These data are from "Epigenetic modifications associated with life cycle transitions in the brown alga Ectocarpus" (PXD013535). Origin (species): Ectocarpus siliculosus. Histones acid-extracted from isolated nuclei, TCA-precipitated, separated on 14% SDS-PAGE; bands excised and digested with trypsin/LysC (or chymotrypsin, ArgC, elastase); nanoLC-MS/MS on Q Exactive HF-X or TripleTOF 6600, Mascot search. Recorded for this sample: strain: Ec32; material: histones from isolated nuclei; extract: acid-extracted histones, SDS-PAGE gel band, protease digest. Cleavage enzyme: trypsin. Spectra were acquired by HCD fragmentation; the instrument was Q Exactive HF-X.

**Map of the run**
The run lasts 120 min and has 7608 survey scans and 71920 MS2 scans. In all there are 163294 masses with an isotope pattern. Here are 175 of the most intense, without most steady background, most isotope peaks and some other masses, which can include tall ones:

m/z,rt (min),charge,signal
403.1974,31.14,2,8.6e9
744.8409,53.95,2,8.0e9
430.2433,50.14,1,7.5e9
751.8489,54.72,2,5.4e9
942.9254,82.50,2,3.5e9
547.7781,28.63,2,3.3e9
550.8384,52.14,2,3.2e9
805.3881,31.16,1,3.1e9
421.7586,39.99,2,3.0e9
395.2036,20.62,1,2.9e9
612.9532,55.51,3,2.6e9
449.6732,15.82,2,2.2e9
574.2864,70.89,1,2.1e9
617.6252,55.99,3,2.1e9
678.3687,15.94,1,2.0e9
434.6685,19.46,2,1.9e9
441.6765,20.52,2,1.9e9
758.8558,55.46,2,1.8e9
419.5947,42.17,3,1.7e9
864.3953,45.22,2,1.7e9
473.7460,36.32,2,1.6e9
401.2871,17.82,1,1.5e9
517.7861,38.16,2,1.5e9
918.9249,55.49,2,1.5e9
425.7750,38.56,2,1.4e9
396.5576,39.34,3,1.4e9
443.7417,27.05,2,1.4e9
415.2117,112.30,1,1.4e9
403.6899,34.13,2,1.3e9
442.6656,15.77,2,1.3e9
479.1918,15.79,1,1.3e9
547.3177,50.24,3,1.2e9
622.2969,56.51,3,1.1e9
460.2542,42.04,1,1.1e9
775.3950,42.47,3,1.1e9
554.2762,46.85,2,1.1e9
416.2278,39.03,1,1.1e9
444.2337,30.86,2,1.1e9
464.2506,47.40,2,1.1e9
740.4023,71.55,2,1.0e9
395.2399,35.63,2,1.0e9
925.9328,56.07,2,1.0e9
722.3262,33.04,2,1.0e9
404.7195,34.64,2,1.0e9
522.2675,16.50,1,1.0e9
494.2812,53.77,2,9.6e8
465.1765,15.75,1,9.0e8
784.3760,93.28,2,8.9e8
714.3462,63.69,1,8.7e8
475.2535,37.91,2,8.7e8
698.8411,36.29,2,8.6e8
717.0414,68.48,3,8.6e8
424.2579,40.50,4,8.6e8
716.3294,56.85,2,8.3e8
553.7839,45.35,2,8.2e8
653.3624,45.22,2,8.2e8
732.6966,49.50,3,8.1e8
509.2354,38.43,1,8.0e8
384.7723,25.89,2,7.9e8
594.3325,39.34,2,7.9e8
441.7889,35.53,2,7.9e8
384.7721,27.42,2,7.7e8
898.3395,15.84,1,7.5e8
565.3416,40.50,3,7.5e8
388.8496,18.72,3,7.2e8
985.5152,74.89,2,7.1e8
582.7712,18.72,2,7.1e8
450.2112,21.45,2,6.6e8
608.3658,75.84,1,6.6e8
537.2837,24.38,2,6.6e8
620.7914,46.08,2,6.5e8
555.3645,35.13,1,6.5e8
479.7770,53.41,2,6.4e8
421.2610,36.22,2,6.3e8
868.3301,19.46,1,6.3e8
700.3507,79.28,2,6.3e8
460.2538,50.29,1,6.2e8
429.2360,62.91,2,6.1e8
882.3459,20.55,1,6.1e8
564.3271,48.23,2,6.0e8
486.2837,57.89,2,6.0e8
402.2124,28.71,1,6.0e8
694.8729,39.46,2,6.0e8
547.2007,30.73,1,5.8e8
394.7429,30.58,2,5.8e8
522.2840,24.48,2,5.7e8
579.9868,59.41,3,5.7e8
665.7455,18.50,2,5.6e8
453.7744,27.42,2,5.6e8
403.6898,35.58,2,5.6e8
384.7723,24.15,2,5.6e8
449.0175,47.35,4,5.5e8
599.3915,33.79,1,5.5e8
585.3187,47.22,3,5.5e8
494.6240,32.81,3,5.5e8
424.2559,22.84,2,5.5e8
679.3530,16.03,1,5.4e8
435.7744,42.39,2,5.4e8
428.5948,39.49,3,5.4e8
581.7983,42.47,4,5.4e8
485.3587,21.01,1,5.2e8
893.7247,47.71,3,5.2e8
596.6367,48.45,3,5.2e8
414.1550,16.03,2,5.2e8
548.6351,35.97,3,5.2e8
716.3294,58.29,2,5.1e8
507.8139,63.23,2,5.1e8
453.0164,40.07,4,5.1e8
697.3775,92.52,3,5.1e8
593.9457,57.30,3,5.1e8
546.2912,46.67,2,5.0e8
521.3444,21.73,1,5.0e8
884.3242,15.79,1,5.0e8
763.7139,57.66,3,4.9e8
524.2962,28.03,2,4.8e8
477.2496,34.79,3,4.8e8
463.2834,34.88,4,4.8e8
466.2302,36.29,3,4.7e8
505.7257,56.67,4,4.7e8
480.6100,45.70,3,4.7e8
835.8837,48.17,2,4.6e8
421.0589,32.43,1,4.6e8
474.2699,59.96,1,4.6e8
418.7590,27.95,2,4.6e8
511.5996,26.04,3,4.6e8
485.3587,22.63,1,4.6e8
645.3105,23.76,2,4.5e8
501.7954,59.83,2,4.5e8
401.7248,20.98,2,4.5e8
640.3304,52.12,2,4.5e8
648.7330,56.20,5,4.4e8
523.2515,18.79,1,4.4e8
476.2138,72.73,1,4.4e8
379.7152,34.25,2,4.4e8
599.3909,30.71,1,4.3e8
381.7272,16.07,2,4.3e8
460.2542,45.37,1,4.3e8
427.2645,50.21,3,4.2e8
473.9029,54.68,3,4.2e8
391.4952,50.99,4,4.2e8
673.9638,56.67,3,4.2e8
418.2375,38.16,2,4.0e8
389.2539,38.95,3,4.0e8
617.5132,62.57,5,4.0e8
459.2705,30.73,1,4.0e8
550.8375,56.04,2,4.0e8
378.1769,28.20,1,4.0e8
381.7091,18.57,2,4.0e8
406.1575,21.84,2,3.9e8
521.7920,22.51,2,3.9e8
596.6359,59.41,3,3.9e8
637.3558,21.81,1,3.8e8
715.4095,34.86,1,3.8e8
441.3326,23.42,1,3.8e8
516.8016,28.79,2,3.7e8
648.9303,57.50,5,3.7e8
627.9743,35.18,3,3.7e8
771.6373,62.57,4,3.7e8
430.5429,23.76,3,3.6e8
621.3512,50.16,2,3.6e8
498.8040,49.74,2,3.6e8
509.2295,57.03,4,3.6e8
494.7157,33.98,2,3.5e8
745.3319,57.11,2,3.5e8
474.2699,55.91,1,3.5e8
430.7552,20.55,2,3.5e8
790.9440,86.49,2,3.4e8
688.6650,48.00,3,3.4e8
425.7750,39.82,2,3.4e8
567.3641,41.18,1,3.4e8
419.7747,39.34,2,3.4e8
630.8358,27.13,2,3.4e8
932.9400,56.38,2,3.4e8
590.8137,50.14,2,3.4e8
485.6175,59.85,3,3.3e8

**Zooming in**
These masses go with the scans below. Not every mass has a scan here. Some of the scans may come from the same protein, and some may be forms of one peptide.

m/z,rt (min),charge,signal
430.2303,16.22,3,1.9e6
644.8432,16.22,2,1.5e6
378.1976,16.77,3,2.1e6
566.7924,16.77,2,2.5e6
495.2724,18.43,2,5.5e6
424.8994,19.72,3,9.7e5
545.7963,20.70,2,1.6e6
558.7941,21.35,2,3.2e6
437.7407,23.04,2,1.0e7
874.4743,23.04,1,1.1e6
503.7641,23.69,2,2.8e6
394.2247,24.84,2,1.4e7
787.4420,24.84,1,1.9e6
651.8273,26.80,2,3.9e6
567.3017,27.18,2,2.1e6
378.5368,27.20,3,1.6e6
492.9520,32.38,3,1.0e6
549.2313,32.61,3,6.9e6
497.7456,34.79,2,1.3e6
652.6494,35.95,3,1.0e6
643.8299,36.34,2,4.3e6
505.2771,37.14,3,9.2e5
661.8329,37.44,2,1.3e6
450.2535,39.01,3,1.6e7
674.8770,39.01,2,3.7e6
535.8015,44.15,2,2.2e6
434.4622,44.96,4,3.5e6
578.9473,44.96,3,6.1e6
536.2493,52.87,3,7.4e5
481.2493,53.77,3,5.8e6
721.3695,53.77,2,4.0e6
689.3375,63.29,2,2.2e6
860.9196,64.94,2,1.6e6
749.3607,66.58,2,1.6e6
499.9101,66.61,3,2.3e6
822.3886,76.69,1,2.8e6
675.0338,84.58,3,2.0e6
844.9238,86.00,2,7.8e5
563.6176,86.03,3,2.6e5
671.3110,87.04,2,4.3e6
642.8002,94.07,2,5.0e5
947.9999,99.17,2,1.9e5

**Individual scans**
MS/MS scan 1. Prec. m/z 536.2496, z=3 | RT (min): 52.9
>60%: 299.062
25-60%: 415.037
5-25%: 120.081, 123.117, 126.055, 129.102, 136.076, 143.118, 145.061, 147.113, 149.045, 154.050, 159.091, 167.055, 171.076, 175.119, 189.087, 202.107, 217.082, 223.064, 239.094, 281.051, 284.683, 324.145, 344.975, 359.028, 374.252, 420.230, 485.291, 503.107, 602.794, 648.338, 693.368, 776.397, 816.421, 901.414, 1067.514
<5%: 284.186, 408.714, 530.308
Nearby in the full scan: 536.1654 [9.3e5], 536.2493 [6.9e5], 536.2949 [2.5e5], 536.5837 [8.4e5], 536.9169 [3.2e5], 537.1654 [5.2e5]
Peak annotations: 129.10 -> y1-H2O | 189.09 -> a2 | 136.08 -> immonium Y | 217.08 -> b2 | 648.34 -> y5 | 776.40 -> y7 | 147.11 -> y1 | 1067.51 -> y9 | 602.79 -> y10^2+ | 159.09 -> immonium W | 420.23 -> y3
Possible identities:
1. SEWHYQGALDC[Carbamidomethyl]LK, probability 99%

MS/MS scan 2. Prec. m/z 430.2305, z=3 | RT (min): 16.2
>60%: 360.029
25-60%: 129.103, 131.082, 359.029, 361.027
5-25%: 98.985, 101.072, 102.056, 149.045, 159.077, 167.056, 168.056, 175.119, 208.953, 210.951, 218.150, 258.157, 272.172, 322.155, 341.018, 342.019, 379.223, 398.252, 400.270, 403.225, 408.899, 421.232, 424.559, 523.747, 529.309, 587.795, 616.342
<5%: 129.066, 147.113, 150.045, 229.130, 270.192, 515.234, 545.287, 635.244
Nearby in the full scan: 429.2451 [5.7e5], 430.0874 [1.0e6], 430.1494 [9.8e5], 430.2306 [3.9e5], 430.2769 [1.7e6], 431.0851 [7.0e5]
Peak annotations: 408.90 -> precursor-CH4SO^3+ | 175.12 -> y1 | 616.34 -> y5 | 398.25 -> b3 | 272.17 -> y2 | 529.31 -> y4 | 424.56 -> precursor-NH3^3+ | 102.06 -> immonium E | 101.07 -> immonium Q | 400.27 -> y3 | 270.19 -> b2 | 545.29 -> b4
Possible identities:
1. RLQM[Oxidation]QSEKPR, probability 90%

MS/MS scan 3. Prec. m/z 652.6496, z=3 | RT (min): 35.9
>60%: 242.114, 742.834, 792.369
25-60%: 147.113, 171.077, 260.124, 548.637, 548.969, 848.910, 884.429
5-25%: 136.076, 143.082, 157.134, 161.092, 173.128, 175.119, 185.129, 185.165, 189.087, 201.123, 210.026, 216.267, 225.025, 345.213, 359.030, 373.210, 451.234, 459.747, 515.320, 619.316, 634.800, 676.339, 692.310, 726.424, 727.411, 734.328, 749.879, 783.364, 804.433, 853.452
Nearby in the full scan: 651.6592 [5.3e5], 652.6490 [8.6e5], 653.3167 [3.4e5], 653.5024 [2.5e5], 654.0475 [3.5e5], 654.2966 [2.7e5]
Peak annotations: 742.83 -> y14^2+ | 792.37 -> y15^2+ | 242.11 -> b3-H2O | 171.08 -> b2-H2O | 260.12 -> b3 | 147.11 -> y1 | 848.91 -> y16^2+ | 884.43 -> y17^2+ | 373.21 -> b4 | 634.80 -> y12^2+ | 692.31 -> y13^2+ | 189.09 -> b2 | 185.13 -> internal AL | 157.13 -> internal AL-CO | 853.45 -> y8 | 173.13 -> internal VT-CO | 136.08 -> immonium Y | 161.09 -> a2 | 201.12 -> internal VT | 734.33 -> y14-NH3^2+ | 345.21 -> a4 | 783.36 -> y15-H2O^2+
Possible identities:
1. STALVTDENGDSRGYGSVK, probability 90%

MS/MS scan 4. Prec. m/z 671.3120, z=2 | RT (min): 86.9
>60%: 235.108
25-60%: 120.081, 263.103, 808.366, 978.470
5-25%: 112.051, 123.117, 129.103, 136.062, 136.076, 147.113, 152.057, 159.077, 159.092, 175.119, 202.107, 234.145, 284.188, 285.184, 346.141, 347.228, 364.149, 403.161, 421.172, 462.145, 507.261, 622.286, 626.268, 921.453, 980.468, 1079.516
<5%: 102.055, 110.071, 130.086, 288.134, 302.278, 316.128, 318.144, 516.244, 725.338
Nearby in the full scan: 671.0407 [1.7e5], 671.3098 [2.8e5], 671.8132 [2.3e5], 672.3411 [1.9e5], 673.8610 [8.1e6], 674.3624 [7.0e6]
Peak annotations: 235.11 -> a2 | 808.37 -> y6 | 263.10 -> b2 | 120.08 -> immonium F | 978.47 -> y8 | 622.29 -> y5 | 1079.52 -> y9 | 129.10 -> y1-H2O | 403.16 -> b4-H2O | 507.26 -> y4 | 234.15 -> y2 | 159.09 -> immonium W | 921.45 -> y7 | 147.11 -> y1 | 346.14 -> b3-H2O | 159.08 -> internal TG | 364.15 -> b3 | 347.23 -> y3 | 421.17 -> b4 | 462.15 -> internal WDC[Carbamidomethyl] | 516.24 -> b5-H2O | 130.09 -> y1-NH3
Possible identities:
1. DFTGLWDC[Carbamidomethyl]LSK, probability 99%

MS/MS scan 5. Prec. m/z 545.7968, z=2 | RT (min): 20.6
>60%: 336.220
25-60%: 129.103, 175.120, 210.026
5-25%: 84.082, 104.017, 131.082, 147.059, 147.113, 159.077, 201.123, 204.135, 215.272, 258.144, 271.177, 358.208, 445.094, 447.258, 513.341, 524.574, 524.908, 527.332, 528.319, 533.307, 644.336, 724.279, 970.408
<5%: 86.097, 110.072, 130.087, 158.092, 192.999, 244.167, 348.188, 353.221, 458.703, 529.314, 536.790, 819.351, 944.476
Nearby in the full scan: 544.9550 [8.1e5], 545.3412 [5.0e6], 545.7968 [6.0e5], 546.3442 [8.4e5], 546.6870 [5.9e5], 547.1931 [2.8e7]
Peak annotations: 129.10 -> y1-H2O | 644.34 -> b6 | 147.11 -> y1 | 447.26 -> y5 | 204.14 -> y2 | 84.08 -> immonium K-NH3 | 348.19 -> y4 | 86.10 -> immonium L/I | 536.79 -> precursor-H2O^2+ | 944.48 -> b10 | 130.09 -> y1-NH3 | 529.31 -> b5
Possible identities:
1. TRLASDVGSGK, probability 99%

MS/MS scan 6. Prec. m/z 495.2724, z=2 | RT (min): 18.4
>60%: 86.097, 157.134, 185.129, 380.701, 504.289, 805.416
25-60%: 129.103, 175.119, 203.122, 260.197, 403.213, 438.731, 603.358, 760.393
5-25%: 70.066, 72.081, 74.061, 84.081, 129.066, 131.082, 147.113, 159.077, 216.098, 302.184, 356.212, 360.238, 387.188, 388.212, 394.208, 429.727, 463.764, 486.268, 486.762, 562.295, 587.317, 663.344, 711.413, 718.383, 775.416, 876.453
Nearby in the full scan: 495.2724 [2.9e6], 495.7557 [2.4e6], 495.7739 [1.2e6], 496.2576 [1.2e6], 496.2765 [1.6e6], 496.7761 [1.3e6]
Peak annotations: 157.13 -> a2 | 86.10 -> immonium L/I | 185.13 -> b2 | 504.29 -> y5 | 805.42 -> y8 | 403.21 -> y8^2+ | 603.36 -> y6 | 438.73 -> y9^2+ | 175.12 -> y1 | 876.45 -> y9 | 718.38 -> y7 | 486.27 -> precursor-H2O^2+ | 387.19 -> b4 | 84.08 -> immonium K-NH3 | 302.18 -> y6^2+ | 360.24 -> y3 | 72.08 -> immonium V | 159.08 -> internal AS | 131.08 -> internal AS-CO | 429.73 -> y9-H2O^2+ | 394.21 -> y8-H2O^2+ | 486.76 -> precursor-NH3^2+
Possible identities:
1. LASDVGSGKR, probability 99%

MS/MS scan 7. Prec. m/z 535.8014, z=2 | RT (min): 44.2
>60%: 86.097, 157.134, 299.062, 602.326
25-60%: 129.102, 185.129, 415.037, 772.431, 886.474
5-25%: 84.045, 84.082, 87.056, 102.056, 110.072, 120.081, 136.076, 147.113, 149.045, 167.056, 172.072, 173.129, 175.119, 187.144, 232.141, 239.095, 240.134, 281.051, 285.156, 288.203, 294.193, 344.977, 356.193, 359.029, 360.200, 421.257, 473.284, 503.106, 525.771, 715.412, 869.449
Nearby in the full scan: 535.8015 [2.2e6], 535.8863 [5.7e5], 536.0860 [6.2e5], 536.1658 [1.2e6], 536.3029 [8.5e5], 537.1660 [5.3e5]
Peak annotations: 86.10 -> immonium L/I | 157.13 -> a2 | 602.33 -> y5 | 185.13 -> b2 | 886.47 -> y8 | 772.43 -> y7 | 473.28 -> y4 | 175.12 -> y1 | 172.07 -> internal NG | 285.16 -> internal LNG | 356.19 -> b4 | 360.20 -> y3 | 715.41 -> y6 | 232.14 -> y2 | 87.06 -> immonium N | 869.45 -> y8-NH3 | 84.05 -> immonium E-H2O | 102.06 -> immonium E
Possible identities:
1. ALNGIEIQGR, probability 99%

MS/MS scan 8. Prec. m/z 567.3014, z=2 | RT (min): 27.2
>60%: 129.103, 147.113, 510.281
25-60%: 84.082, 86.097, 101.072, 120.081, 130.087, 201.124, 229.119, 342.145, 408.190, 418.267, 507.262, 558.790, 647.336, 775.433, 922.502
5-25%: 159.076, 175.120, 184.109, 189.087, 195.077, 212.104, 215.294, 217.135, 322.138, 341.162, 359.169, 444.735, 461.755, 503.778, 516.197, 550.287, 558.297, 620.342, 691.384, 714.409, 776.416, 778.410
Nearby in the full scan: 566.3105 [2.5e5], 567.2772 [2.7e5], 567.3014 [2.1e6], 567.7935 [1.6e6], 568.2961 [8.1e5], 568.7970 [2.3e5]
Peak annotations: 510.28 -> y9^2+ | 129.10 -> y1-H2O | 147.11 -> y1 | 558.79 -> precursor-NH3^2+ | 647.34 -> y6 | 86.10 -> immonium L/I | 418.27 -> y4 | 775.43 -> y7 | 120.08 -> immonium F | 84.08 -> immonium K-NH3 | 922.50 -> y8 | 130.09 -> y1-NH3 | 342.15 -> b3-NH3 | 461.76 -> y8^2+ | 558.30 -> precursor-H2O^2+ | 359.17 -> b3 | 184.11 -> a2 | 212.10 -> b2 | 159.08 -> internal TG | 341.16 -> b3-H2O | 195.08 -> b2-NH3
Possible identities:
1. NPFKNDTGIK, probability 99%
Likely co-fragmented peptide: VEQSAIVNM[Oxidation]K (2+), giving 229.12 -> b2 | 408.19 -> y3 | 507.26 -> y4 | 620.34 -> y5 | 691.38 -> y6 | 778.41 -> y7

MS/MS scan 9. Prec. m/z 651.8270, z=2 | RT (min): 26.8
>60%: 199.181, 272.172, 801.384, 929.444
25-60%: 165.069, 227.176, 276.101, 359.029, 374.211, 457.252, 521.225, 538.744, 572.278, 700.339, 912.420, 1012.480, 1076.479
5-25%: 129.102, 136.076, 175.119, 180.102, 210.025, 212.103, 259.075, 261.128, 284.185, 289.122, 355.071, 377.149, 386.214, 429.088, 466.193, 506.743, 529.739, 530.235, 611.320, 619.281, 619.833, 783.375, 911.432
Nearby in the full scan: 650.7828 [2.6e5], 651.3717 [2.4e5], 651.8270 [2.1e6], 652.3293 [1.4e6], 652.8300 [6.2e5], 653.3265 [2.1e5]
Peak annotations: 199.18 -> a2 | 801.38 -> y7 | 929.44 -> y8 | 272.17 -> y2 | 700.34 -> y6 | 227.18 -> b2 | 276.10 -> internal M[Oxidation]Q | 457.25 -> y4 | 1076.48 -> y9 | 374.21 -> b3 | 1012.48 -> y9-CH4SO | 572.28 -> y5 | 538.74 -> y9^2+ | 912.42 -> y8-NH3 | 386.21 -> y3 | 530.24 -> y9-NH3^2+ | 529.74 -> y9-H2O^2+ | 175.12 -> y1 | 506.74 -> y9-CH4SO^2+ | 619.83 -> precursor-CH4SO^2+ | 377.15 -> internal M[Oxidation]QT | 911.43 -> y8-H2O | 783.38 -> y7-H2O | 212.10 -> internal NP | 261.13 -> internal IM[Oxidation]
Possible identities:
1. LIM[Oxidation]QTQDANPR, probability 99%

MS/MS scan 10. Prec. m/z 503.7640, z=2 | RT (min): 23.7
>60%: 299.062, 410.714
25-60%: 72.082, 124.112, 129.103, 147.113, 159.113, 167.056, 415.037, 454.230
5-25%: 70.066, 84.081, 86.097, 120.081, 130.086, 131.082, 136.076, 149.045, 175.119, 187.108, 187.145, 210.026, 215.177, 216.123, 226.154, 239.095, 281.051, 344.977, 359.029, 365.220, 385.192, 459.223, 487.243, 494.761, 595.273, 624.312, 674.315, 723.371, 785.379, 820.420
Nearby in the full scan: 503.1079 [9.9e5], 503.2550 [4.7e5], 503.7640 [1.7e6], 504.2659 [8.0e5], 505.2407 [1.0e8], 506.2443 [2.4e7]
Peak annotations: 410.71 -> y7^2+ | 129.10 -> y1-H2O | 454.23 -> y8^2+ | 72.08 -> immonium V | 159.11 -> a2 | 147.11 -> y1 | 820.42 -> y7 | 187.11 -> b2 | 70.07 -> immonium P | 84.08 -> immonium K-NH3 | 130.09 -> y1-NH3 | 494.76 -> precursor-H2O^2+ | 595.27 -> y5 | 723.37 -> y6 | 365.22 -> y3 | 674.32 -> internal PKDDFA | 120.08 -> immonium F
Possible identities:
1. VSPKDDFAK, probability 99%

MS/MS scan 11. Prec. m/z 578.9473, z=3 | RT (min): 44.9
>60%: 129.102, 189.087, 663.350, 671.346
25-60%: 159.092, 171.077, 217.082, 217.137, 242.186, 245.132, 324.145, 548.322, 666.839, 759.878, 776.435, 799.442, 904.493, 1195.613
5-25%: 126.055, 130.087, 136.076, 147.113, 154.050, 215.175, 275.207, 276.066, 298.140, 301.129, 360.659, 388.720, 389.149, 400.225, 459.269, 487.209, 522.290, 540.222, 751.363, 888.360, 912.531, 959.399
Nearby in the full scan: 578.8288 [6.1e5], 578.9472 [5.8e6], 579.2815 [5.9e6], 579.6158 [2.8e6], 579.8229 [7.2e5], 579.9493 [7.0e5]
Relative to scan 1, the neutral mass is about 128.09 Da heavier. Shared peaks include that scan's b2 and y1. Moved by the same mass, divided by the ion's charge: scan 1's y3 to 548.32 (y4 here), y5 to 776.44 (y6 here), y7 to 904.49 (y8 here), y9 to 1195.61 (y10 here), y10^2+ to 666.84 (y11^2+ here).
Peak annotations: 189.09 -> a2 | 129.10 -> y1-H2O | 663.35 -> y5 | 776.44 -> y6 | 324.15 -> internal WH | 217.08 -> b2 | 904.49 -> y8 | 759.88 -> y12^2+ | 159.09 -> immonium W | 1195.61 -> y10 | 548.32 -> y4 | 242.19 -> internal LK | 666.84 -> y11^2+ | 275.21 -> y2 | 147.11 -> y1 | 888.36 -> b7 | 959.40 -> b8 | 136.08 -> immonium Y | 388.72 -> y6^2+ | 389.15 -> internal LDC[Carbamidomethyl] | 130.09 -> y1-NH3 | 540.22 -> b4 | 751.36 -> y12-NH3^2+ | 487.21 -> internal WHY | 276.07 -> internal DC[Carbamidomethyl] | 301.13 -> internal HY
Possible identities:
1. SEWHYQGALDC[Carbamidomethyl]LKK, probability 99%

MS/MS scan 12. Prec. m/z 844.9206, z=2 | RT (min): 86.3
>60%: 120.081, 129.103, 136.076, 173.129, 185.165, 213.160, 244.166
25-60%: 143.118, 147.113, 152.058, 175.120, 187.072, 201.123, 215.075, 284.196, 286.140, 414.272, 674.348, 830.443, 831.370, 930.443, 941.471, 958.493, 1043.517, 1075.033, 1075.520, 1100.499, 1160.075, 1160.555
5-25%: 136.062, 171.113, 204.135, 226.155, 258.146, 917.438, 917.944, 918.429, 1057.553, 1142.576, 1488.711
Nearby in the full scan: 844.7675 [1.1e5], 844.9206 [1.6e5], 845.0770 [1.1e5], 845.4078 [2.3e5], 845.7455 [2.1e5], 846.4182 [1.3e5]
Peak annotations: 173.13 -> a2 | 136.08 -> immonium Y | 129.10 -> y1-H2O | 120.08 -> immonium F | 1043.52 -> y8 | 201.12 -> b2 | 930.44 -> y7 | 831.37 -> y6 | 147.11 -> y1 | 1488.71 -> y13 | 1142.58 -> y9 | 258.15 -> b3
Possible identities:
1. TVGSAMVLVMYDQFK, probability 99%

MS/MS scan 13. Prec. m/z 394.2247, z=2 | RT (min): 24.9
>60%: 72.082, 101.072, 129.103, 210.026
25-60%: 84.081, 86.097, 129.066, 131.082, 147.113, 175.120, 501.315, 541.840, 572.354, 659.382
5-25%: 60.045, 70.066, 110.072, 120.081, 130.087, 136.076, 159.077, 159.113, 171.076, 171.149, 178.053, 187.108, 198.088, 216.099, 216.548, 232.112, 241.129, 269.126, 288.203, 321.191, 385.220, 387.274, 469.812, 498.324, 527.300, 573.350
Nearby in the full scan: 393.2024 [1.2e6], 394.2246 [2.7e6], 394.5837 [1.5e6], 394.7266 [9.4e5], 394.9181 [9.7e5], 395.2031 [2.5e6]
Peak annotations: 72.08 -> immonium V | 101.07 -> a2 | 501.32 -> y4 | 129.07 -> b2 | 175.12 -> y1 | 131.08 -> internal AS-CO | 659.38 -> y6 | 86.10 -> immonium L/I | 572.35 -> y5 | 288.20 -> y2 | 159.08 -> internal AS | 387.27 -> y3 | 198.09 -> b3-H2O | 216.10 -> b3 | 60.05 -> immonium S | 321.19 -> y6-H2O^2+ | 385.22 -> precursor-H2O^2+ | 269.13 -> b4-H2O
Possible identities:
1. GASANVLR, probability 99%

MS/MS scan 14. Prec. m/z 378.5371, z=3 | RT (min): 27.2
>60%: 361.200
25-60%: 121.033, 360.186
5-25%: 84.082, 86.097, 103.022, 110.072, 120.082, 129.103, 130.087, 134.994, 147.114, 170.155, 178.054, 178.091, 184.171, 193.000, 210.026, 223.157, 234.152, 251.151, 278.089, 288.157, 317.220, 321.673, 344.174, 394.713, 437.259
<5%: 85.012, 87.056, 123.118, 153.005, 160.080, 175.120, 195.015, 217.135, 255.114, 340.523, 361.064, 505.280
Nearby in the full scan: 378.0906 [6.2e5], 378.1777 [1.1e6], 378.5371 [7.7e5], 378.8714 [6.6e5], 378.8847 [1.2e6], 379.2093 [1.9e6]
Peak annotations: 147.11 -> y1 | 129.10 -> y1-H2O | 86.10 -> immonium L/I | 84.08 -> immonium K-NH3 | 130.09 -> y1-NH3 | 317.22 -> y3 | 120.08 -> immonium F | 87.06 -> a1 | 340.52 -> y9^3+
Possible identities:
1. NPFKNDTGIK, probability 60%

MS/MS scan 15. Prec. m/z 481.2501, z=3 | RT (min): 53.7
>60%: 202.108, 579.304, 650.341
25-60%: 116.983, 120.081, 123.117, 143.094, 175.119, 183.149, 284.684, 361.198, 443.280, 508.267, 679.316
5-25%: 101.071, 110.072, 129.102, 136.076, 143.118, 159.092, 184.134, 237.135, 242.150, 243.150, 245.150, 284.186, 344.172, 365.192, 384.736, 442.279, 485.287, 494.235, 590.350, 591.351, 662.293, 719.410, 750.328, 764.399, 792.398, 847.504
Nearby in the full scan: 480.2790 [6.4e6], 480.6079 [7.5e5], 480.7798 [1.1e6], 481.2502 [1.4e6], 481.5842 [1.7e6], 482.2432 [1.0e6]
Peak annotations: 650.34 -> y5 | 579.30 -> y4 | 679.32 -> b6 | 508.27 -> y3 | 120.08 -> immonium F | 175.12 -> y1 | 361.20 -> y2 | 237.14 -> b2 | 365.19 -> b3 | 159.09 -> immonium W | 344.17 -> y2-NH3 | 792.40 -> b7 | 101.07 -> immonium Q | 242.15 -> internal GLA | 110.07 -> immonium H | 662.29 -> b6-NH3 | 494.24 -> b4
Possible identities:
1. VHQEQGLAAFWR, probability 99%

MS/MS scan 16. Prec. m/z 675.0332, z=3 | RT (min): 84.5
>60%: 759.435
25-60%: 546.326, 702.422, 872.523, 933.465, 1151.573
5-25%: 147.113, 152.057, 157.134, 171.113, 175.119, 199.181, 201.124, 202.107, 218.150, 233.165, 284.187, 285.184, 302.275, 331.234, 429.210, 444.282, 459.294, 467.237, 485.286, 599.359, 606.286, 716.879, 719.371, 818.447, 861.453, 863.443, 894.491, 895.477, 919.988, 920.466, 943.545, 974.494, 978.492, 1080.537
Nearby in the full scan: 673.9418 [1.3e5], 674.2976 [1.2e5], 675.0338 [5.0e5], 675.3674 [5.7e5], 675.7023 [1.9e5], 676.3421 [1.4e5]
Peak annotations: 759.44 -> y9 | 933.47 -> b8 | 546.33 -> y6 | 1151.57 -> b10 | 702.42 -> y8 | 872.52 -> y10 | 719.37 -> b6 | 606.29 -> b5 | 1080.54 -> b9 | 218.15 -> y2 | 818.45 -> b7 | 459.29 -> y5 | 201.12 -> y2-NH3 | 147.11 -> y1 | 467.24 -> b8^2+ | 943.55 -> y11 | 171.11 -> internal LG | 331.23 -> y3
Possible identities:
1. KESNFLVDFALGGVSGAIAK, probability 99%

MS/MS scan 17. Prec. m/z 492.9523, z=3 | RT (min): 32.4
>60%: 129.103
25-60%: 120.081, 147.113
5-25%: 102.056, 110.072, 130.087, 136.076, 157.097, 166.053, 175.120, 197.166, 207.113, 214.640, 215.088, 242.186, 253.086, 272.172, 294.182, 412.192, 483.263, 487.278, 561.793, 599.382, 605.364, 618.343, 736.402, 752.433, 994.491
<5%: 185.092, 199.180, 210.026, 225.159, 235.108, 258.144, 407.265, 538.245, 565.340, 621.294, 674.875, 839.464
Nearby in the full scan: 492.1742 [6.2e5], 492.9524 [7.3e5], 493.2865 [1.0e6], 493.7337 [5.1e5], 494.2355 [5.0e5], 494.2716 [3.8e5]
Peak annotations: 129.10 -> y1-H2O | 120.08 -> immonium F | 147.11 -> y1 | 130.09 -> y1-NH3 | 487.28 -> precursor-NH3^3+ | 294.18 -> y2 | 242.19 -> b2 | 561.79 -> y10^2+ | 618.34 -> y11^2+ | 994.49 -> y9 | 736.40 -> y7 | 102.06 -> immonium E | 565.34 -> y5 | 674.88 -> y12^2+ | 225.16 -> b2-NH3 | 407.27 -> y3
Possible identities:
1. KILKEEGNSALFK, probability 99%

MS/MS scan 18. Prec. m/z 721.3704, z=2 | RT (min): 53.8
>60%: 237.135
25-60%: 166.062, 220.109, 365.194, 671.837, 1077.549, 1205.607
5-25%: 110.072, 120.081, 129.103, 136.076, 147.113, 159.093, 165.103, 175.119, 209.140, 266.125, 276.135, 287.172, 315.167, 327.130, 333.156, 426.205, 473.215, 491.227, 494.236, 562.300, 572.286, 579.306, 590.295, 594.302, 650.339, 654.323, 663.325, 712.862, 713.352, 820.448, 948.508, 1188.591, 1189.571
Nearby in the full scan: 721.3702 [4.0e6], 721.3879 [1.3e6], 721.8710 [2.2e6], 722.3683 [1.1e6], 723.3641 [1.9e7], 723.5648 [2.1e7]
Same neutral mass as scan 15, in a different charge state and at about the same time. Shared peaks include scan 15's b2, b3, b4, y1, y4 and y5.
Peak annotations: 237.14 -> b2 | 1205.61 -> y10 | 671.84 -> y11^2+ | 1077.55 -> y9 | 365.19 -> b3 | 110.07 -> immonium H | 209.14 -> a2 | 820.45 -> y7 | 948.51 -> y8 | 120.08 -> immonium F | 175.12 -> y1 | 1188.59 -> y10-NH3 | 266.13 -> internal HQ | 650.34 -> y5 | 712.86 -> precursor-NH3^2+ | 594.30 -> y10-H2O^2+ | 663.33 -> y11-NH3^2+ | 494.24 -> b4 | 159.09 -> immonium W | 579.31 -> y4
Possible identities:
1. VHQEQGLAAFWR, probability 99%

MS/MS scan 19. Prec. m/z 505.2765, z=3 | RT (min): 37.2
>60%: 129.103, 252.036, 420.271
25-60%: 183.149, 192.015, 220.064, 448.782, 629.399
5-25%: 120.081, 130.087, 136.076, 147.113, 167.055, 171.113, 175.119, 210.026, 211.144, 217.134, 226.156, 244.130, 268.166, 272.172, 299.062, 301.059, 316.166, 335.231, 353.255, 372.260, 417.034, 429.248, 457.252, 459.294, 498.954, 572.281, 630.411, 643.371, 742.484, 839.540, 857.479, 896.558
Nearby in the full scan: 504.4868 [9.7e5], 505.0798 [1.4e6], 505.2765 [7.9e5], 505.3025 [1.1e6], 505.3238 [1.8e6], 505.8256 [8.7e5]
Compared with scan 9, the neutral mass is about 211.17 Da heavier. Recurring here: scan 9's y1, y2, y4 and y5.
Peak annotations: 572.28 -> y5 | 175.12 -> y1 | 457.25 -> y4 | 211.14 -> b2-NH3 | 272.17 -> y2
Possible identities:
1. VKLIMQTQDANPR, probability 90%

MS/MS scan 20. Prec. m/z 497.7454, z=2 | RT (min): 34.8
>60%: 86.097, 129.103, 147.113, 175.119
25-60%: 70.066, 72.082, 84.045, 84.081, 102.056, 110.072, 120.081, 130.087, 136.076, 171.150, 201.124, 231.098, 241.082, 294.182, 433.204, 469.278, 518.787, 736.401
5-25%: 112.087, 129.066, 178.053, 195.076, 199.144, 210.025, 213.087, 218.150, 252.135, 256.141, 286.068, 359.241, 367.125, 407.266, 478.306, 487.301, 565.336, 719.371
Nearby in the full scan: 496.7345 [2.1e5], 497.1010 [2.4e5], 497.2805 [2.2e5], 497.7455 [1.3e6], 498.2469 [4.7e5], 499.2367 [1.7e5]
Compared with scan 17, the neutral mass is about 482.36 Da lighter. Shared peaks include scan 17's y1, y2, y3, y5 and y7.
Peak annotations: 86.10 -> immonium L/I | 129.10 -> y1-H2O | 147.11 -> y1 | 120.08 -> immonium F | 294.18 -> y2 | 84.08 -> immonium K-NH3 | 241.08 -> b2-H2O | 84.05 -> immonium E-H2O | 130.09 -> y1-NH3 | 736.40 -> y7 | 102.06 -> a1 | 231.10 -> a2 | 407.27 -> y3 | 565.34 -> y5 | 478.31 -> y4 | 719.37 -> y7-NH3
Possible identities:
1. EEGNSALFK, probability 98%

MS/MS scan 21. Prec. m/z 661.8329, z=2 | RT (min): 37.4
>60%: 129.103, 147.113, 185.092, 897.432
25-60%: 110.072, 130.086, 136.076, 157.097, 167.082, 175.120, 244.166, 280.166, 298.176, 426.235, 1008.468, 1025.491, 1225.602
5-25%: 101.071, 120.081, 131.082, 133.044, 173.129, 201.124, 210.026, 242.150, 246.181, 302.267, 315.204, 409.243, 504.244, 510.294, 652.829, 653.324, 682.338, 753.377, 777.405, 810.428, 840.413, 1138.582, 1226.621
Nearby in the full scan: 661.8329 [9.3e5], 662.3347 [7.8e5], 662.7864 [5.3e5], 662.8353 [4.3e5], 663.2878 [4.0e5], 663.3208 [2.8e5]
Peak annotations: 897.43 -> y9 | 129.10 -> y1-H2O | 185.09 -> b2 | 147.11 -> y1 | 136.08 -> immonium Y | 167.08 -> b2-H2O | 157.10 -> a2 | 280.17 -> b3-H2O | 1008.47 -> y10-NH3 | 1025.49 -> y10 | 1225.60 -> y12 | 130.09 -> y1-NH3 | 298.18 -> b3 | 426.24 -> b4 | 246.18 -> y2 | 510.29 -> y4 | 1138.58 -> y11 | 840.41 -> y8 | 682.34 -> y6 | 101.07 -> immonium Q | 753.38 -> y7 | 173.13 -> internal SL-CO | 242.15 -> internal LQ | 504.24 -> y10-H2O^2+ | 201.12 -> internal SL | 409.24 -> y3 | 653.32 -> precursor-NH3^2+ | 652.83 -> precursor-H2O^2+
Possible identities:
1. PSLQGSAGDTYVK, probability 99%

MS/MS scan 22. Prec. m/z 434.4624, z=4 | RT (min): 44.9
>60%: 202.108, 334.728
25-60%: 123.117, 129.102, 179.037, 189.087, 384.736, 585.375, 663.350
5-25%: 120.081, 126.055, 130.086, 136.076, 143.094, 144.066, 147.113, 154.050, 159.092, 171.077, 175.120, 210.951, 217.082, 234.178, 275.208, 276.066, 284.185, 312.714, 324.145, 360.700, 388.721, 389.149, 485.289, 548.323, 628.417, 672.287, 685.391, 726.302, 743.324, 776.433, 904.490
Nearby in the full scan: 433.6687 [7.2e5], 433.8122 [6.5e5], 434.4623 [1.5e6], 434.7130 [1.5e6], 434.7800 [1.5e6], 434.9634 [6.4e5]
The same neutral mass as scan 11, in a different charge state and at about the same time. Shared peaks include that scan's b2, y1, y2, y4, y5, y6, y6^2+ and y8.
Peak annotations: 189.09 -> a2 | 129.10 -> y1-H2O | 663.35 -> y5 | 136.08 -> immonium Y | 159.09 -> immonium W | 776.43 -> y6 | 147.11 -> y1 | 548.32 -> y4 | 217.08 -> b2 | 130.09 -> y1-NH3 | 275.21 -> y2 | 388.72 -> y6^2+ | 389.15 -> internal LDC[Carbamidomethyl] | 904.49 -> y8
Possible identities:
1. SEWHYQGALDC[Carbamidomethyl]LKK, probability 99%

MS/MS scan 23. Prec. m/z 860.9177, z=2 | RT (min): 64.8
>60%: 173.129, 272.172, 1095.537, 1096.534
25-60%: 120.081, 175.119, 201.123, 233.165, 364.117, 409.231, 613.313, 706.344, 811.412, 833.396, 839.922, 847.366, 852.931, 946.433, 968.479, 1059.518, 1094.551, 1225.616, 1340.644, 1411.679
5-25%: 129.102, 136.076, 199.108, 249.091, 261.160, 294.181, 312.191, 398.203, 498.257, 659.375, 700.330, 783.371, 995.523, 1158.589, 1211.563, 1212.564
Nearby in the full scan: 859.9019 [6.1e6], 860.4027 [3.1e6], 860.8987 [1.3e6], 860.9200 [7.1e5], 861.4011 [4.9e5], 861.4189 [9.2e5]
Peak annotations: 173.13 -> a2 | 1059.52 -> y8 | 946.43 -> y7 | 120.08 -> immonium F | 201.12 -> b2 | 847.37 -> y6 | 1158.59 -> y9 | 995.52 -> y8-CH4SO | 398.20 -> b5-H2O | 129.10 -> y1-H2O | 700.33 -> y5 | 294.18 -> y2 | 136.08 -> immonium Y | 783.37 -> y6-CH4SO
Possible identities:
1. TVGSAM[Oxidation]VLVM[Oxidation]YDQFK, probability 99%

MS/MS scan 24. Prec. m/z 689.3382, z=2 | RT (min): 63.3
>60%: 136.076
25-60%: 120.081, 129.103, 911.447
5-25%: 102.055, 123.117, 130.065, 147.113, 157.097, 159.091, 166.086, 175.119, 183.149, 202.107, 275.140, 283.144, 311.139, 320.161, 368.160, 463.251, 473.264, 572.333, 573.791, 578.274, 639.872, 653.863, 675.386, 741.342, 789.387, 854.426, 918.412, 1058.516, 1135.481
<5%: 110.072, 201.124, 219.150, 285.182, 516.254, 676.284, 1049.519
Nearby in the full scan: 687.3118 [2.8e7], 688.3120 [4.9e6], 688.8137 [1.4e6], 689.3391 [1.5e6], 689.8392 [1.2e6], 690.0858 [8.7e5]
Peak annotations: 136.08 -> immonium Y | 911.45 -> y9 | 129.10 -> a2 | 120.08 -> immonium F | 283.14 -> internal YF-CO | 320.16 -> b3 | 741.34 -> y7 | 1058.52 -> y10 | 463.25 -> y5 | 578.27 -> y6 | 147.11 -> y1 | 157.10 -> b2 | 854.43 -> y8 | 368.16 -> internal YFG | 311.14 -> internal YF | 201.12 -> y2-NH3
Possible identities:
1. GVYFGLYDTGSAK, probability 99%

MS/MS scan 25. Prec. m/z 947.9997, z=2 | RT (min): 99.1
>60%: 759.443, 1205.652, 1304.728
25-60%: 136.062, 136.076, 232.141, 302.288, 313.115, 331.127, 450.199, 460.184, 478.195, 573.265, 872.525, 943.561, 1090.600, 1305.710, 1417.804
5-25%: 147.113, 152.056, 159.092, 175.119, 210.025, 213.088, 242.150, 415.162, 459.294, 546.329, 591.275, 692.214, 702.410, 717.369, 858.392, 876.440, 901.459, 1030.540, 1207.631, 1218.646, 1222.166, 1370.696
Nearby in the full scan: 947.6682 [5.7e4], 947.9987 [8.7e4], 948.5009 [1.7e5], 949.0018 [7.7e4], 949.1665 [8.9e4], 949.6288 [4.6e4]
Compared with scan 16, the neutral mass is about 128.09 Da lighter. The peaks in common include that scan's y1, y5, y6, y8, y9, y10 and y11. Moved by the same mass: that scan's b5 to 478.20 (b4 here), b6 to 591.28 (b5 here).
Peak annotations: 1205.65 -> y13 | 759.44 -> y9 | 1304.73 -> y14 | 943.56 -> y11 | 872.53 -> y10 | 331.13 -> b3 | 460.18 -> b4-H2O | 478.20 -> b4 | 573.27 -> b5-H2O | 313.12 -> b3-H2O | 1417.80 -> y15 | 450.20 -> a4 | 702.41 -> y8 | 546.33 -> y6 | 591.28 -> b5 | 147.11 -> y1 | 242.15 -> internal ALG | 459.29 -> y5
Possible identities:
1. ESNFLVDFALGGVSGAIAK, probability 99%

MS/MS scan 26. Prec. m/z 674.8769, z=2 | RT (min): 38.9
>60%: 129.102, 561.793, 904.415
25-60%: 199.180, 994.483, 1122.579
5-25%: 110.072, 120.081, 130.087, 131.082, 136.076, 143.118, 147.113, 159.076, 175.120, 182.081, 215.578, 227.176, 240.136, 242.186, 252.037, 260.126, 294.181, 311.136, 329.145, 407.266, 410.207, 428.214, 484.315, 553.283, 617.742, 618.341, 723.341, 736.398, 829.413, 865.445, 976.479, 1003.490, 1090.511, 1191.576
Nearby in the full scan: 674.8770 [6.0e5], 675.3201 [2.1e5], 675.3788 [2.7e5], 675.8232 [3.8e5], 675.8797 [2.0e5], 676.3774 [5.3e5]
Compared with scan 17, the neutral mass is about 128.10 Da lighter. The peaks in common include scan 17's y1, y2, y3, y7, y9, y10^2+ and y11^2+.
Peak annotations: 129.10 -> y1-H2O | 561.79 -> y10^2+ | 994.48 -> y9 | 199.18 -> a2 | 1122.58 -> y10 | 147.11 -> y1 | 865.45 -> y8 | 294.18 -> y2 | 618.34 -> y11^2+ | 120.08 -> immonium F | 159.08 -> internal SA | 736.40 -> y7 | 242.19 -> internal LK | 227.18 -> b2 | 131.08 -> internal SA-CO | 130.09 -> y1-NH3 | 976.48 -> y9-H2O | 484.32 -> b4 | 553.28 -> y10-NH3^2+ | 407.27 -> y3
Possible identities:
1. ILKEEGNSALFK, probability 99%

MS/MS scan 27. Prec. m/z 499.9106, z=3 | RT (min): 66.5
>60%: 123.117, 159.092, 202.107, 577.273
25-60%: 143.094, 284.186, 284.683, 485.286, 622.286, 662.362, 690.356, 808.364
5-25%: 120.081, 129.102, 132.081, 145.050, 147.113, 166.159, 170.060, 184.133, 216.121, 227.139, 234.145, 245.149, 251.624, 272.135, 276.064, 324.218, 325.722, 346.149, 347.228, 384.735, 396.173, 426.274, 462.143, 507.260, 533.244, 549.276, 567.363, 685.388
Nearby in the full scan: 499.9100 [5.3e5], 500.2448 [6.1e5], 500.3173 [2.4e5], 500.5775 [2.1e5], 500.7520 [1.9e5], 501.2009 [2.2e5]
Relative to scan 4, this peptide measures about 156.10 Da heavier. Shared peaks include that scan's y1, y2, y3, y4, y5 and y6. Shifted by that mass: that scan's b4 to 577.27 (b5 here).
Peak annotations: 577.27 -> b5 | 159.09 -> immonium W | 622.29 -> y5 | 690.36 -> b6 | 808.36 -> y6 | 662.36 -> a6 | 120.08 -> immonium F | 396.17 -> y6-NH3^2+ | 234.15 -> y2 | 507.26 -> y4 | 129.10 -> y1-H2O | 147.11 -> y1 | 549.28 -> a5 | 272.14 -> b2 | 251.62 -> b4-H2O^2+ | 462.14 -> internal WDC[Carbamidomethyl] | 347.23 -> y3
Possible identities:
1. RDFTGLWDC[Carbamidomethyl]LSK, probability 99%

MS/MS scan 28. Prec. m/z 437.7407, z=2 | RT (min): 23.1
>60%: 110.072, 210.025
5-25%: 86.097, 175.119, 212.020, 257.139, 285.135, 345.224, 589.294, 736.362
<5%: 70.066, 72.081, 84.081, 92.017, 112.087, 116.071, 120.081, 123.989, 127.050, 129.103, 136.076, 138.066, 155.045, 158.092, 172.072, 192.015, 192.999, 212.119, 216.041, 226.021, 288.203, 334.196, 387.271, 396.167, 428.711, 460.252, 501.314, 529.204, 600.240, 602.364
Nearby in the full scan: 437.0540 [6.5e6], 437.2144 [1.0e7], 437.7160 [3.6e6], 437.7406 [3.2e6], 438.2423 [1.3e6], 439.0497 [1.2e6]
Peak annotations: 175.12 -> y1 | 86.10 -> immonium L/I | 72.08 -> immonium V | 501.31 -> y4 | 158.09 -> y1-NH3 | 288.20 -> y2 | 602.36 -> y5 | 172.07 -> b2 | 387.27 -> y3 | 112.09 -> immonium R-NH3 | 155.05 -> b2-NH3
Possible identities:
1. GNTTNVIR, probability 90%

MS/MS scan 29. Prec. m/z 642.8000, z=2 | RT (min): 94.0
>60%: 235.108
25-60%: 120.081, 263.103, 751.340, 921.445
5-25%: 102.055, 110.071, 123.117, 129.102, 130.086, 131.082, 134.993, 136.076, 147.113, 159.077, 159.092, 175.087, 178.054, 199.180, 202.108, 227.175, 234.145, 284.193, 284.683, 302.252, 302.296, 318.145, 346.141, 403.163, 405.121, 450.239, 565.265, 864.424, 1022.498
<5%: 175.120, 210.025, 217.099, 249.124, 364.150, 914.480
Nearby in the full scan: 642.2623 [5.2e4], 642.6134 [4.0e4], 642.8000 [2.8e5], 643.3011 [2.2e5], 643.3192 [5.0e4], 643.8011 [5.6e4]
Compared with scan 4, this peptide measures about 57.02 Da lighter. Shared peaks include that scan's b2, b3, y1 and y2. Moved by the same mass: that scan's y4 to 450.24, y5 to 565.27, y6 to 751.34, y7 to 864.42, y8 to 921.45.
Peak annotations: 235.11 -> a2 | 120.08 -> immonium F | 751.34 -> y6 | 263.10 -> b2 | 921.45 -> y8 | 1022.50 -> y9 | 129.10 -> y1-H2O | 565.27 -> y5 | 159.09 -> immonium W | 450.24 -> y4 | 234.15 -> y2 | 403.16 -> b4-H2O | 147.11 -> y1 | 131.08 -> internal TG-CO | 864.42 -> y7 | 159.08 -> internal TG | 346.14 -> b3-H2O | 405.12 -> internal WDC | 130.09 -> y1-NH3 | 249.12 -> internal FT | 217.10 -> internal CL | 364.15 -> b3
Possible identities:
1. DFTGLWDCLSK, probability 99%

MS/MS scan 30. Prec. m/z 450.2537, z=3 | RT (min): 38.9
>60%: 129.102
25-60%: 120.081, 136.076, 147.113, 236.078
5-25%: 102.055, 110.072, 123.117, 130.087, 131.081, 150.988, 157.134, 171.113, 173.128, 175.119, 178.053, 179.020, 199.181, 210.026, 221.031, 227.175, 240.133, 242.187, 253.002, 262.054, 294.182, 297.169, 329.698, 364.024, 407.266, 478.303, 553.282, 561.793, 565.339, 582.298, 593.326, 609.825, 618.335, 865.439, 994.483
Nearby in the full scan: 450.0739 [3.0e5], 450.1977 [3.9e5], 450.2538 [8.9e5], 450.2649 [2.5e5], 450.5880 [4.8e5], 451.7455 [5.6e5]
Same neutral mass as scan 26, at another charge and at about the same time. Shared peaks include scan 26's b2, y1, y2, y3, y8, y9, y10^2+ and y11^2+.
Peak annotations: 129.10 -> y1-H2O | 120.08 -> immonium F | 147.11 -> y1 | 561.79 -> y10^2+ | 199.18 -> a2 | 294.18 -> y2 | 994.48 -> y9 | 130.09 -> y1-NH3 | 618.34 -> y11^2+ | 407.27 -> y3 | 553.28 -> y10-NH3^2+ | 565.34 -> y5 | 478.30 -> y4 | 865.44 -> y8 | 609.83 -> y11-NH3^2+ | 227.18 -> b2 | 102.06 -> immonium E
Possible identities:
1. ILKEEGNSALFK, probability 99%

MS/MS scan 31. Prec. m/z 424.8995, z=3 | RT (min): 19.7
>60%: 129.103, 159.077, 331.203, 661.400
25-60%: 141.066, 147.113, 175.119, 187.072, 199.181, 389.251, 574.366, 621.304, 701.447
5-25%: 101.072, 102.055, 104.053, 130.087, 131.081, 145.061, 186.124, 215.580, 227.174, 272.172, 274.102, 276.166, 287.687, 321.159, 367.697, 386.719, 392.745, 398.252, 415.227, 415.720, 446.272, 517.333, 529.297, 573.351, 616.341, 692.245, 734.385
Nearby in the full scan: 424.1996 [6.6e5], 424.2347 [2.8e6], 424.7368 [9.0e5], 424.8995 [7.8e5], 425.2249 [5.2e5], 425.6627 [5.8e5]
Compared with scan 2, this peptide measures about 15.99 Da lighter. The peaks in common include that scan's b3, y1, y2 and y5. Moved by the same mass: that scan's b4 to 529.30.
Peak annotations: 175.12 -> y1 | 398.25 -> b3 | 616.34 -> y5 | 529.30 -> b4 | 104.05 -> immonium M | 272.17 -> y2 | 102.06 -> immonium E | 101.07 -> immonium Q
Possible identities:
1. RLQMQSEKPR, probability 90%

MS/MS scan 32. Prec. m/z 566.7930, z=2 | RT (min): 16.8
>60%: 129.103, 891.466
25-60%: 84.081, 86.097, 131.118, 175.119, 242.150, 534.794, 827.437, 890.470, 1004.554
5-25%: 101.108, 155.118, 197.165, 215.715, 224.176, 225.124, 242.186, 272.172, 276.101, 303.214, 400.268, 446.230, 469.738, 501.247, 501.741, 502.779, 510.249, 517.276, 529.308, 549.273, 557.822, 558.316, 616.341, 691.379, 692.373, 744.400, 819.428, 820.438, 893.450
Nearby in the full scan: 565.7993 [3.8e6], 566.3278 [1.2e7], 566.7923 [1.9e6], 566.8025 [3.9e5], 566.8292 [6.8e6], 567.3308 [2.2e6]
Against scan 2, this peptide measures about 156.10 Da lighter. Recurring here: scan 2's y1, y2, y3, y4 and y5. Moved by the same mass: scan 2's b3 to 242.15 (b2 here).
Peak annotations: 84.08 -> immonium K-NH3 | 242.15 -> b2 | 86.10 -> immonium L/I | 534.79 -> precursor-CH4SO^2+ | 827.44 -> y7-CH4SO | 175.12 -> y1 | 272.17 -> y2 | 501.74 -> y8-NH3^2+ | 616.34 -> y5 | 744.40 -> y6 | 501.25 -> y8-H2O^2+ | 400.27 -> y3 | 225.12 -> b2-NH3 | 101.11 -> immonium K | 510.25 -> y8^2+ | 529.31 -> y4
Possible identities:
1. LQM[Oxidation]QSEKPR, probability 99%

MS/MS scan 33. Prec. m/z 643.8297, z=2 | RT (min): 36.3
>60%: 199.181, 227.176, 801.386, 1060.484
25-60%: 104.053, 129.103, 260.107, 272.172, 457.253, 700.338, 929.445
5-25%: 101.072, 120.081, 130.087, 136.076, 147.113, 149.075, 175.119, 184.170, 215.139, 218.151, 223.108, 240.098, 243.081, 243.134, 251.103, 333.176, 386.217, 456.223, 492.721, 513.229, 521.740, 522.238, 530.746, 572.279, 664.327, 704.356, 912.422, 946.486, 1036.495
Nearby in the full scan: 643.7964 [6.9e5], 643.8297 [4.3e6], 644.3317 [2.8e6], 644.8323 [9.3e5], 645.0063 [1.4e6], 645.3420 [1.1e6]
Against scan 9, the neutral mass is about 15.99 Da lighter. Recurring here: scan 9's y1, y2, y3, y4, y5, y6, y7 and y8. Moved by the same mass, divided by the ion's charge: scan 9's y9 to 1060.48, y9^2+ to 530.75.
Peak annotations: 199.18 -> a2 | 801.39 -> y7 | 227.18 -> b2 | 1060.48 -> y9 | 929.45 -> y8 | 104.05 -> immonium M | 260.11 -> internal MQ | 272.17 -> y2 | 700.34 -> y6 | 457.25 -> y4 | 572.28 -> y5 | 456.22 -> y8-H2O^2+ | 912.42 -> y8-NH3 | 175.12 -> y1 | 386.22 -> y3 | 522.24 -> y9-NH3^2+ | 521.74 -> y9-H2O^2+ | 101.07 -> immonium Q | 530.75 -> y9^2+
Possible identities:
1. LIMQTQDANPR, probability 99%

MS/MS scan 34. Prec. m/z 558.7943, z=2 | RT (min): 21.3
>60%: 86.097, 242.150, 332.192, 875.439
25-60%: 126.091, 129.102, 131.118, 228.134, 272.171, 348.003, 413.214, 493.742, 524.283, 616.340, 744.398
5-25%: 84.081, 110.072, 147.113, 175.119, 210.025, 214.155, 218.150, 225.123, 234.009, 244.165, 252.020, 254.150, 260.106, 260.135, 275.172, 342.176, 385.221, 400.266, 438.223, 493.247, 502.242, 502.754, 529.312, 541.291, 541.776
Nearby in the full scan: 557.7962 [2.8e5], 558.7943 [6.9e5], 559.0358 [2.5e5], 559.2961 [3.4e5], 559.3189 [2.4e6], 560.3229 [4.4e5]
Relative to scan 32, the neutral mass is about 16.00 Da lighter. Recurring here: scan 32's b2, y1, y2, y3, y4, y5 and y6.
Peak annotations: 875.44 -> y7 | 242.15 -> b2 | 86.10 -> immonium L/I | 616.34 -> y5 | 744.40 -> y6 | 493.74 -> y8-NH3^2+ | 272.17 -> y2 | 438.22 -> y7^2+ | 225.12 -> b2-NH3 | 493.25 -> y8-H2O^2+ | 175.12 -> y1 | 400.27 -> y3 | 84.08 -> immonium K-NH3 | 529.31 -> y4 | 260.11 -> internal QM | 214.16 -> a2
Possible identities:
1. LQMQSEKPR, probability 99%

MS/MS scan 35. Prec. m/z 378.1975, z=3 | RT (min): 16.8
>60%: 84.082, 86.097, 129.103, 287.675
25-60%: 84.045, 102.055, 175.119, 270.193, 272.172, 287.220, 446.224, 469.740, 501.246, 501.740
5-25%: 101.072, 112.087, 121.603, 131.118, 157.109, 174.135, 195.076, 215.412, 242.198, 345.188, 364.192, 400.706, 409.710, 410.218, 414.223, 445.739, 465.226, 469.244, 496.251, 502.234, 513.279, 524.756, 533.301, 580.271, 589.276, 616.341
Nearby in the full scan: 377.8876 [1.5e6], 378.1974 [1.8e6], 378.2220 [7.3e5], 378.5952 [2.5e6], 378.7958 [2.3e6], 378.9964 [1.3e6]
Same neutral mass as scan 32, in a different charge state and at about the same time. Recurring here: scan 32's y1, y2 and y5.
Peak annotations: 86.10 -> immonium L/I | 84.08 -> immonium K-NH3 | 84.05 -> immonium E-H2O | 175.12 -> y1 | 501.74 -> y8-NH3^2+ | 446.22 -> y7^2+ | 501.25 -> y8-H2O^2+ | 102.06 -> immonium E | 272.17 -> y2 | 101.07 -> immonium Q | 112.09 -> immonium R-NH3 | 616.34 -> y5 | 157.11 -> y1-H2O | 414.22 -> y7-CH4SO^2+ | 364.19 -> y6-NH3^2+
Possible identities:
1. LQM[Oxidation]QSEKPR, probability 95%

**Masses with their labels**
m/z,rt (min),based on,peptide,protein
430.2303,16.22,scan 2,RLQM[Oxidation]QSEKPR,ADP/ATP translocase (D7FR66)
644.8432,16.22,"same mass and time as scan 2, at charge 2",RLQM[Oxidation]QSEKPR,ADP/ATP translocase (D7FR66)
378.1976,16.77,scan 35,LQM[Oxidation]QSEKPR,ADP/ATP translocase (D7FR66)
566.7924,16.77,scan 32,LQM[Oxidation]QSEKPR,ADP/ATP translocase (D7FR66)
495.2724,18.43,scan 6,LASDVGSGKR,ADP/ATP translocase (D7FR66)
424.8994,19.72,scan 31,RLQMQSEKPR,ADP/ATP translocase (D7FR66)
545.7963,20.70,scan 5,TRLASDVGSGK,ADP/ATP translocase (D7FR66)
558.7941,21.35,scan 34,LQMQSEKPR,ADP/ATP translocase (D7FR66)
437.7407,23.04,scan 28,GNTTNVIR,ADP/ATP translocase (D7FR66)
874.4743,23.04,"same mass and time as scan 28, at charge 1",GNTTNVIR,ADP/ATP translocase (D7FR66)
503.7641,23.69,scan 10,VSPKDDFAK,ADP/ATP translocase (D7FR66)
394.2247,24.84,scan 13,GASANVLR,ADP/ATP translocase (D7FR66)
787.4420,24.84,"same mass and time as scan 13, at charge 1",GASANVLR,ADP/ATP translocase (D7FR66)
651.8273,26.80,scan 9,LIM[Oxidation]QTQDANPR,ADP/ATP translocase (D7FR66)
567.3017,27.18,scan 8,NPFKNDTGIK,ADP/ATP translocase (D7FR66)
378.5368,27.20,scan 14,NPFKNDTGIK (uncertain),"ADP/ATP translocase (D7FR66), if the peptide is right"
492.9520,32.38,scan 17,KILKEEGNSALFK,ADP/ATP translocase (D7FR66)
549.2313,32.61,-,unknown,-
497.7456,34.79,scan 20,EEGNSALFK,ADP/ATP translocase (D7FR66)
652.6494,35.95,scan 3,STALVTDENGDSRGYGSVK,RNA recognition motif-containing protein (D7G7E1)
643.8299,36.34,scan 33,LIMQTQDANPR,ADP/ATP translocase (D7FR66)
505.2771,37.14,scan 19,VKLIMQTQDANPR,ADP/ATP translocase (D7FR66)
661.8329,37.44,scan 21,PSLQGSAGDTYVK,RNA recognition motif-containing protein (D7G7E1)
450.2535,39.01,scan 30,ILKEEGNSALFK,ADP/ATP translocase (D7FR66)
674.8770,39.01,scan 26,ILKEEGNSALFK,ADP/ATP translocase (D7FR66)
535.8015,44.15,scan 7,ALNGIEIQGR,RNA recognition motif-containing protein (D7G7E1)
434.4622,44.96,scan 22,SEWHYQGALDC[Carbamidomethyl]LKK,ADP/ATP translocase (D7FR66)
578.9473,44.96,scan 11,SEWHYQGALDC[Carbamidomethyl]LKK,ADP/ATP translocase (D7FR66)
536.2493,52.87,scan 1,SEWHYQGALDC[Carbamidomethyl]LK,ADP/ATP translocase (D7FR66)
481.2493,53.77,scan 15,VHQEQGLAAFWR,ADP/ATP translocase (D7FR66)
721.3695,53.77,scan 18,VHQEQGLAAFWR,ADP/ATP translocase (D7FR66)
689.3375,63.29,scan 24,GVYFGLYDTGSAK,ADP/ATP translocase (D7FR66)
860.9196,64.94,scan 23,TVGSAM[Oxidation]VLVM[Oxidation]YDQFK,ADP/ATP translocase (D7FR66)
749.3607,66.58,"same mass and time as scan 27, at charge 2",RDFTGLWDC[Carbamidomethyl]LSK,ADP/ATP translocase (D7FR66)
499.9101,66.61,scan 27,RDFTGLWDC[Carbamidomethyl]LSK,ADP/ATP translocase (D7FR66)
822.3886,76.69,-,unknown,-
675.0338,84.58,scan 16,KESNFLVDFALGGVSGAIAK,ADP/ATP translocase (D7FR66)
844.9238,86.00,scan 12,TVGSAMVLVMYDQFK,ADP/ATP translocase (D7FR66)
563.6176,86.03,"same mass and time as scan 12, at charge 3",TVGSAMVLVMYDQFK,ADP/ATP translocase (D7FR66)
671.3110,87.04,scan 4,DFTGLWDC[Carbamidomethyl]LSK,ADP/ATP translocase (D7FR66)
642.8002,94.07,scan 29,DFTGLWDCLSK,ADP/ATP translocase (D7FR66)
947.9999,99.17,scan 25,ESNFLVDFALGGVSGAIAK,ADP/ATP translocase (D7FR66)

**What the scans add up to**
- Scans 1, 2, 4, 5, 6, 8, 9, 10, 11, 12, 13, 15, 16, 17, 18, 19, 20, 22, 23, 24, 25, 26, 27, 28, 29, 30, 31, 32, 33, 34 and 35: 22 peptides of ADP/ATP translocase (Esi_0211_0009, D7FR66). These scans cover residues 5-24, 33-45, 64-83, 105-113, 141-163, 190-212 and 241-299 of its 305 residues. Scan 14 may belong here too.
- Scans 3, 7 and 21: 3 peptides of RNA recognition motif-containing protein (Esi_0080_0116, D7G7E1). These scans cover residues 129-141, 236-254 and 267-276 of its 346 residues.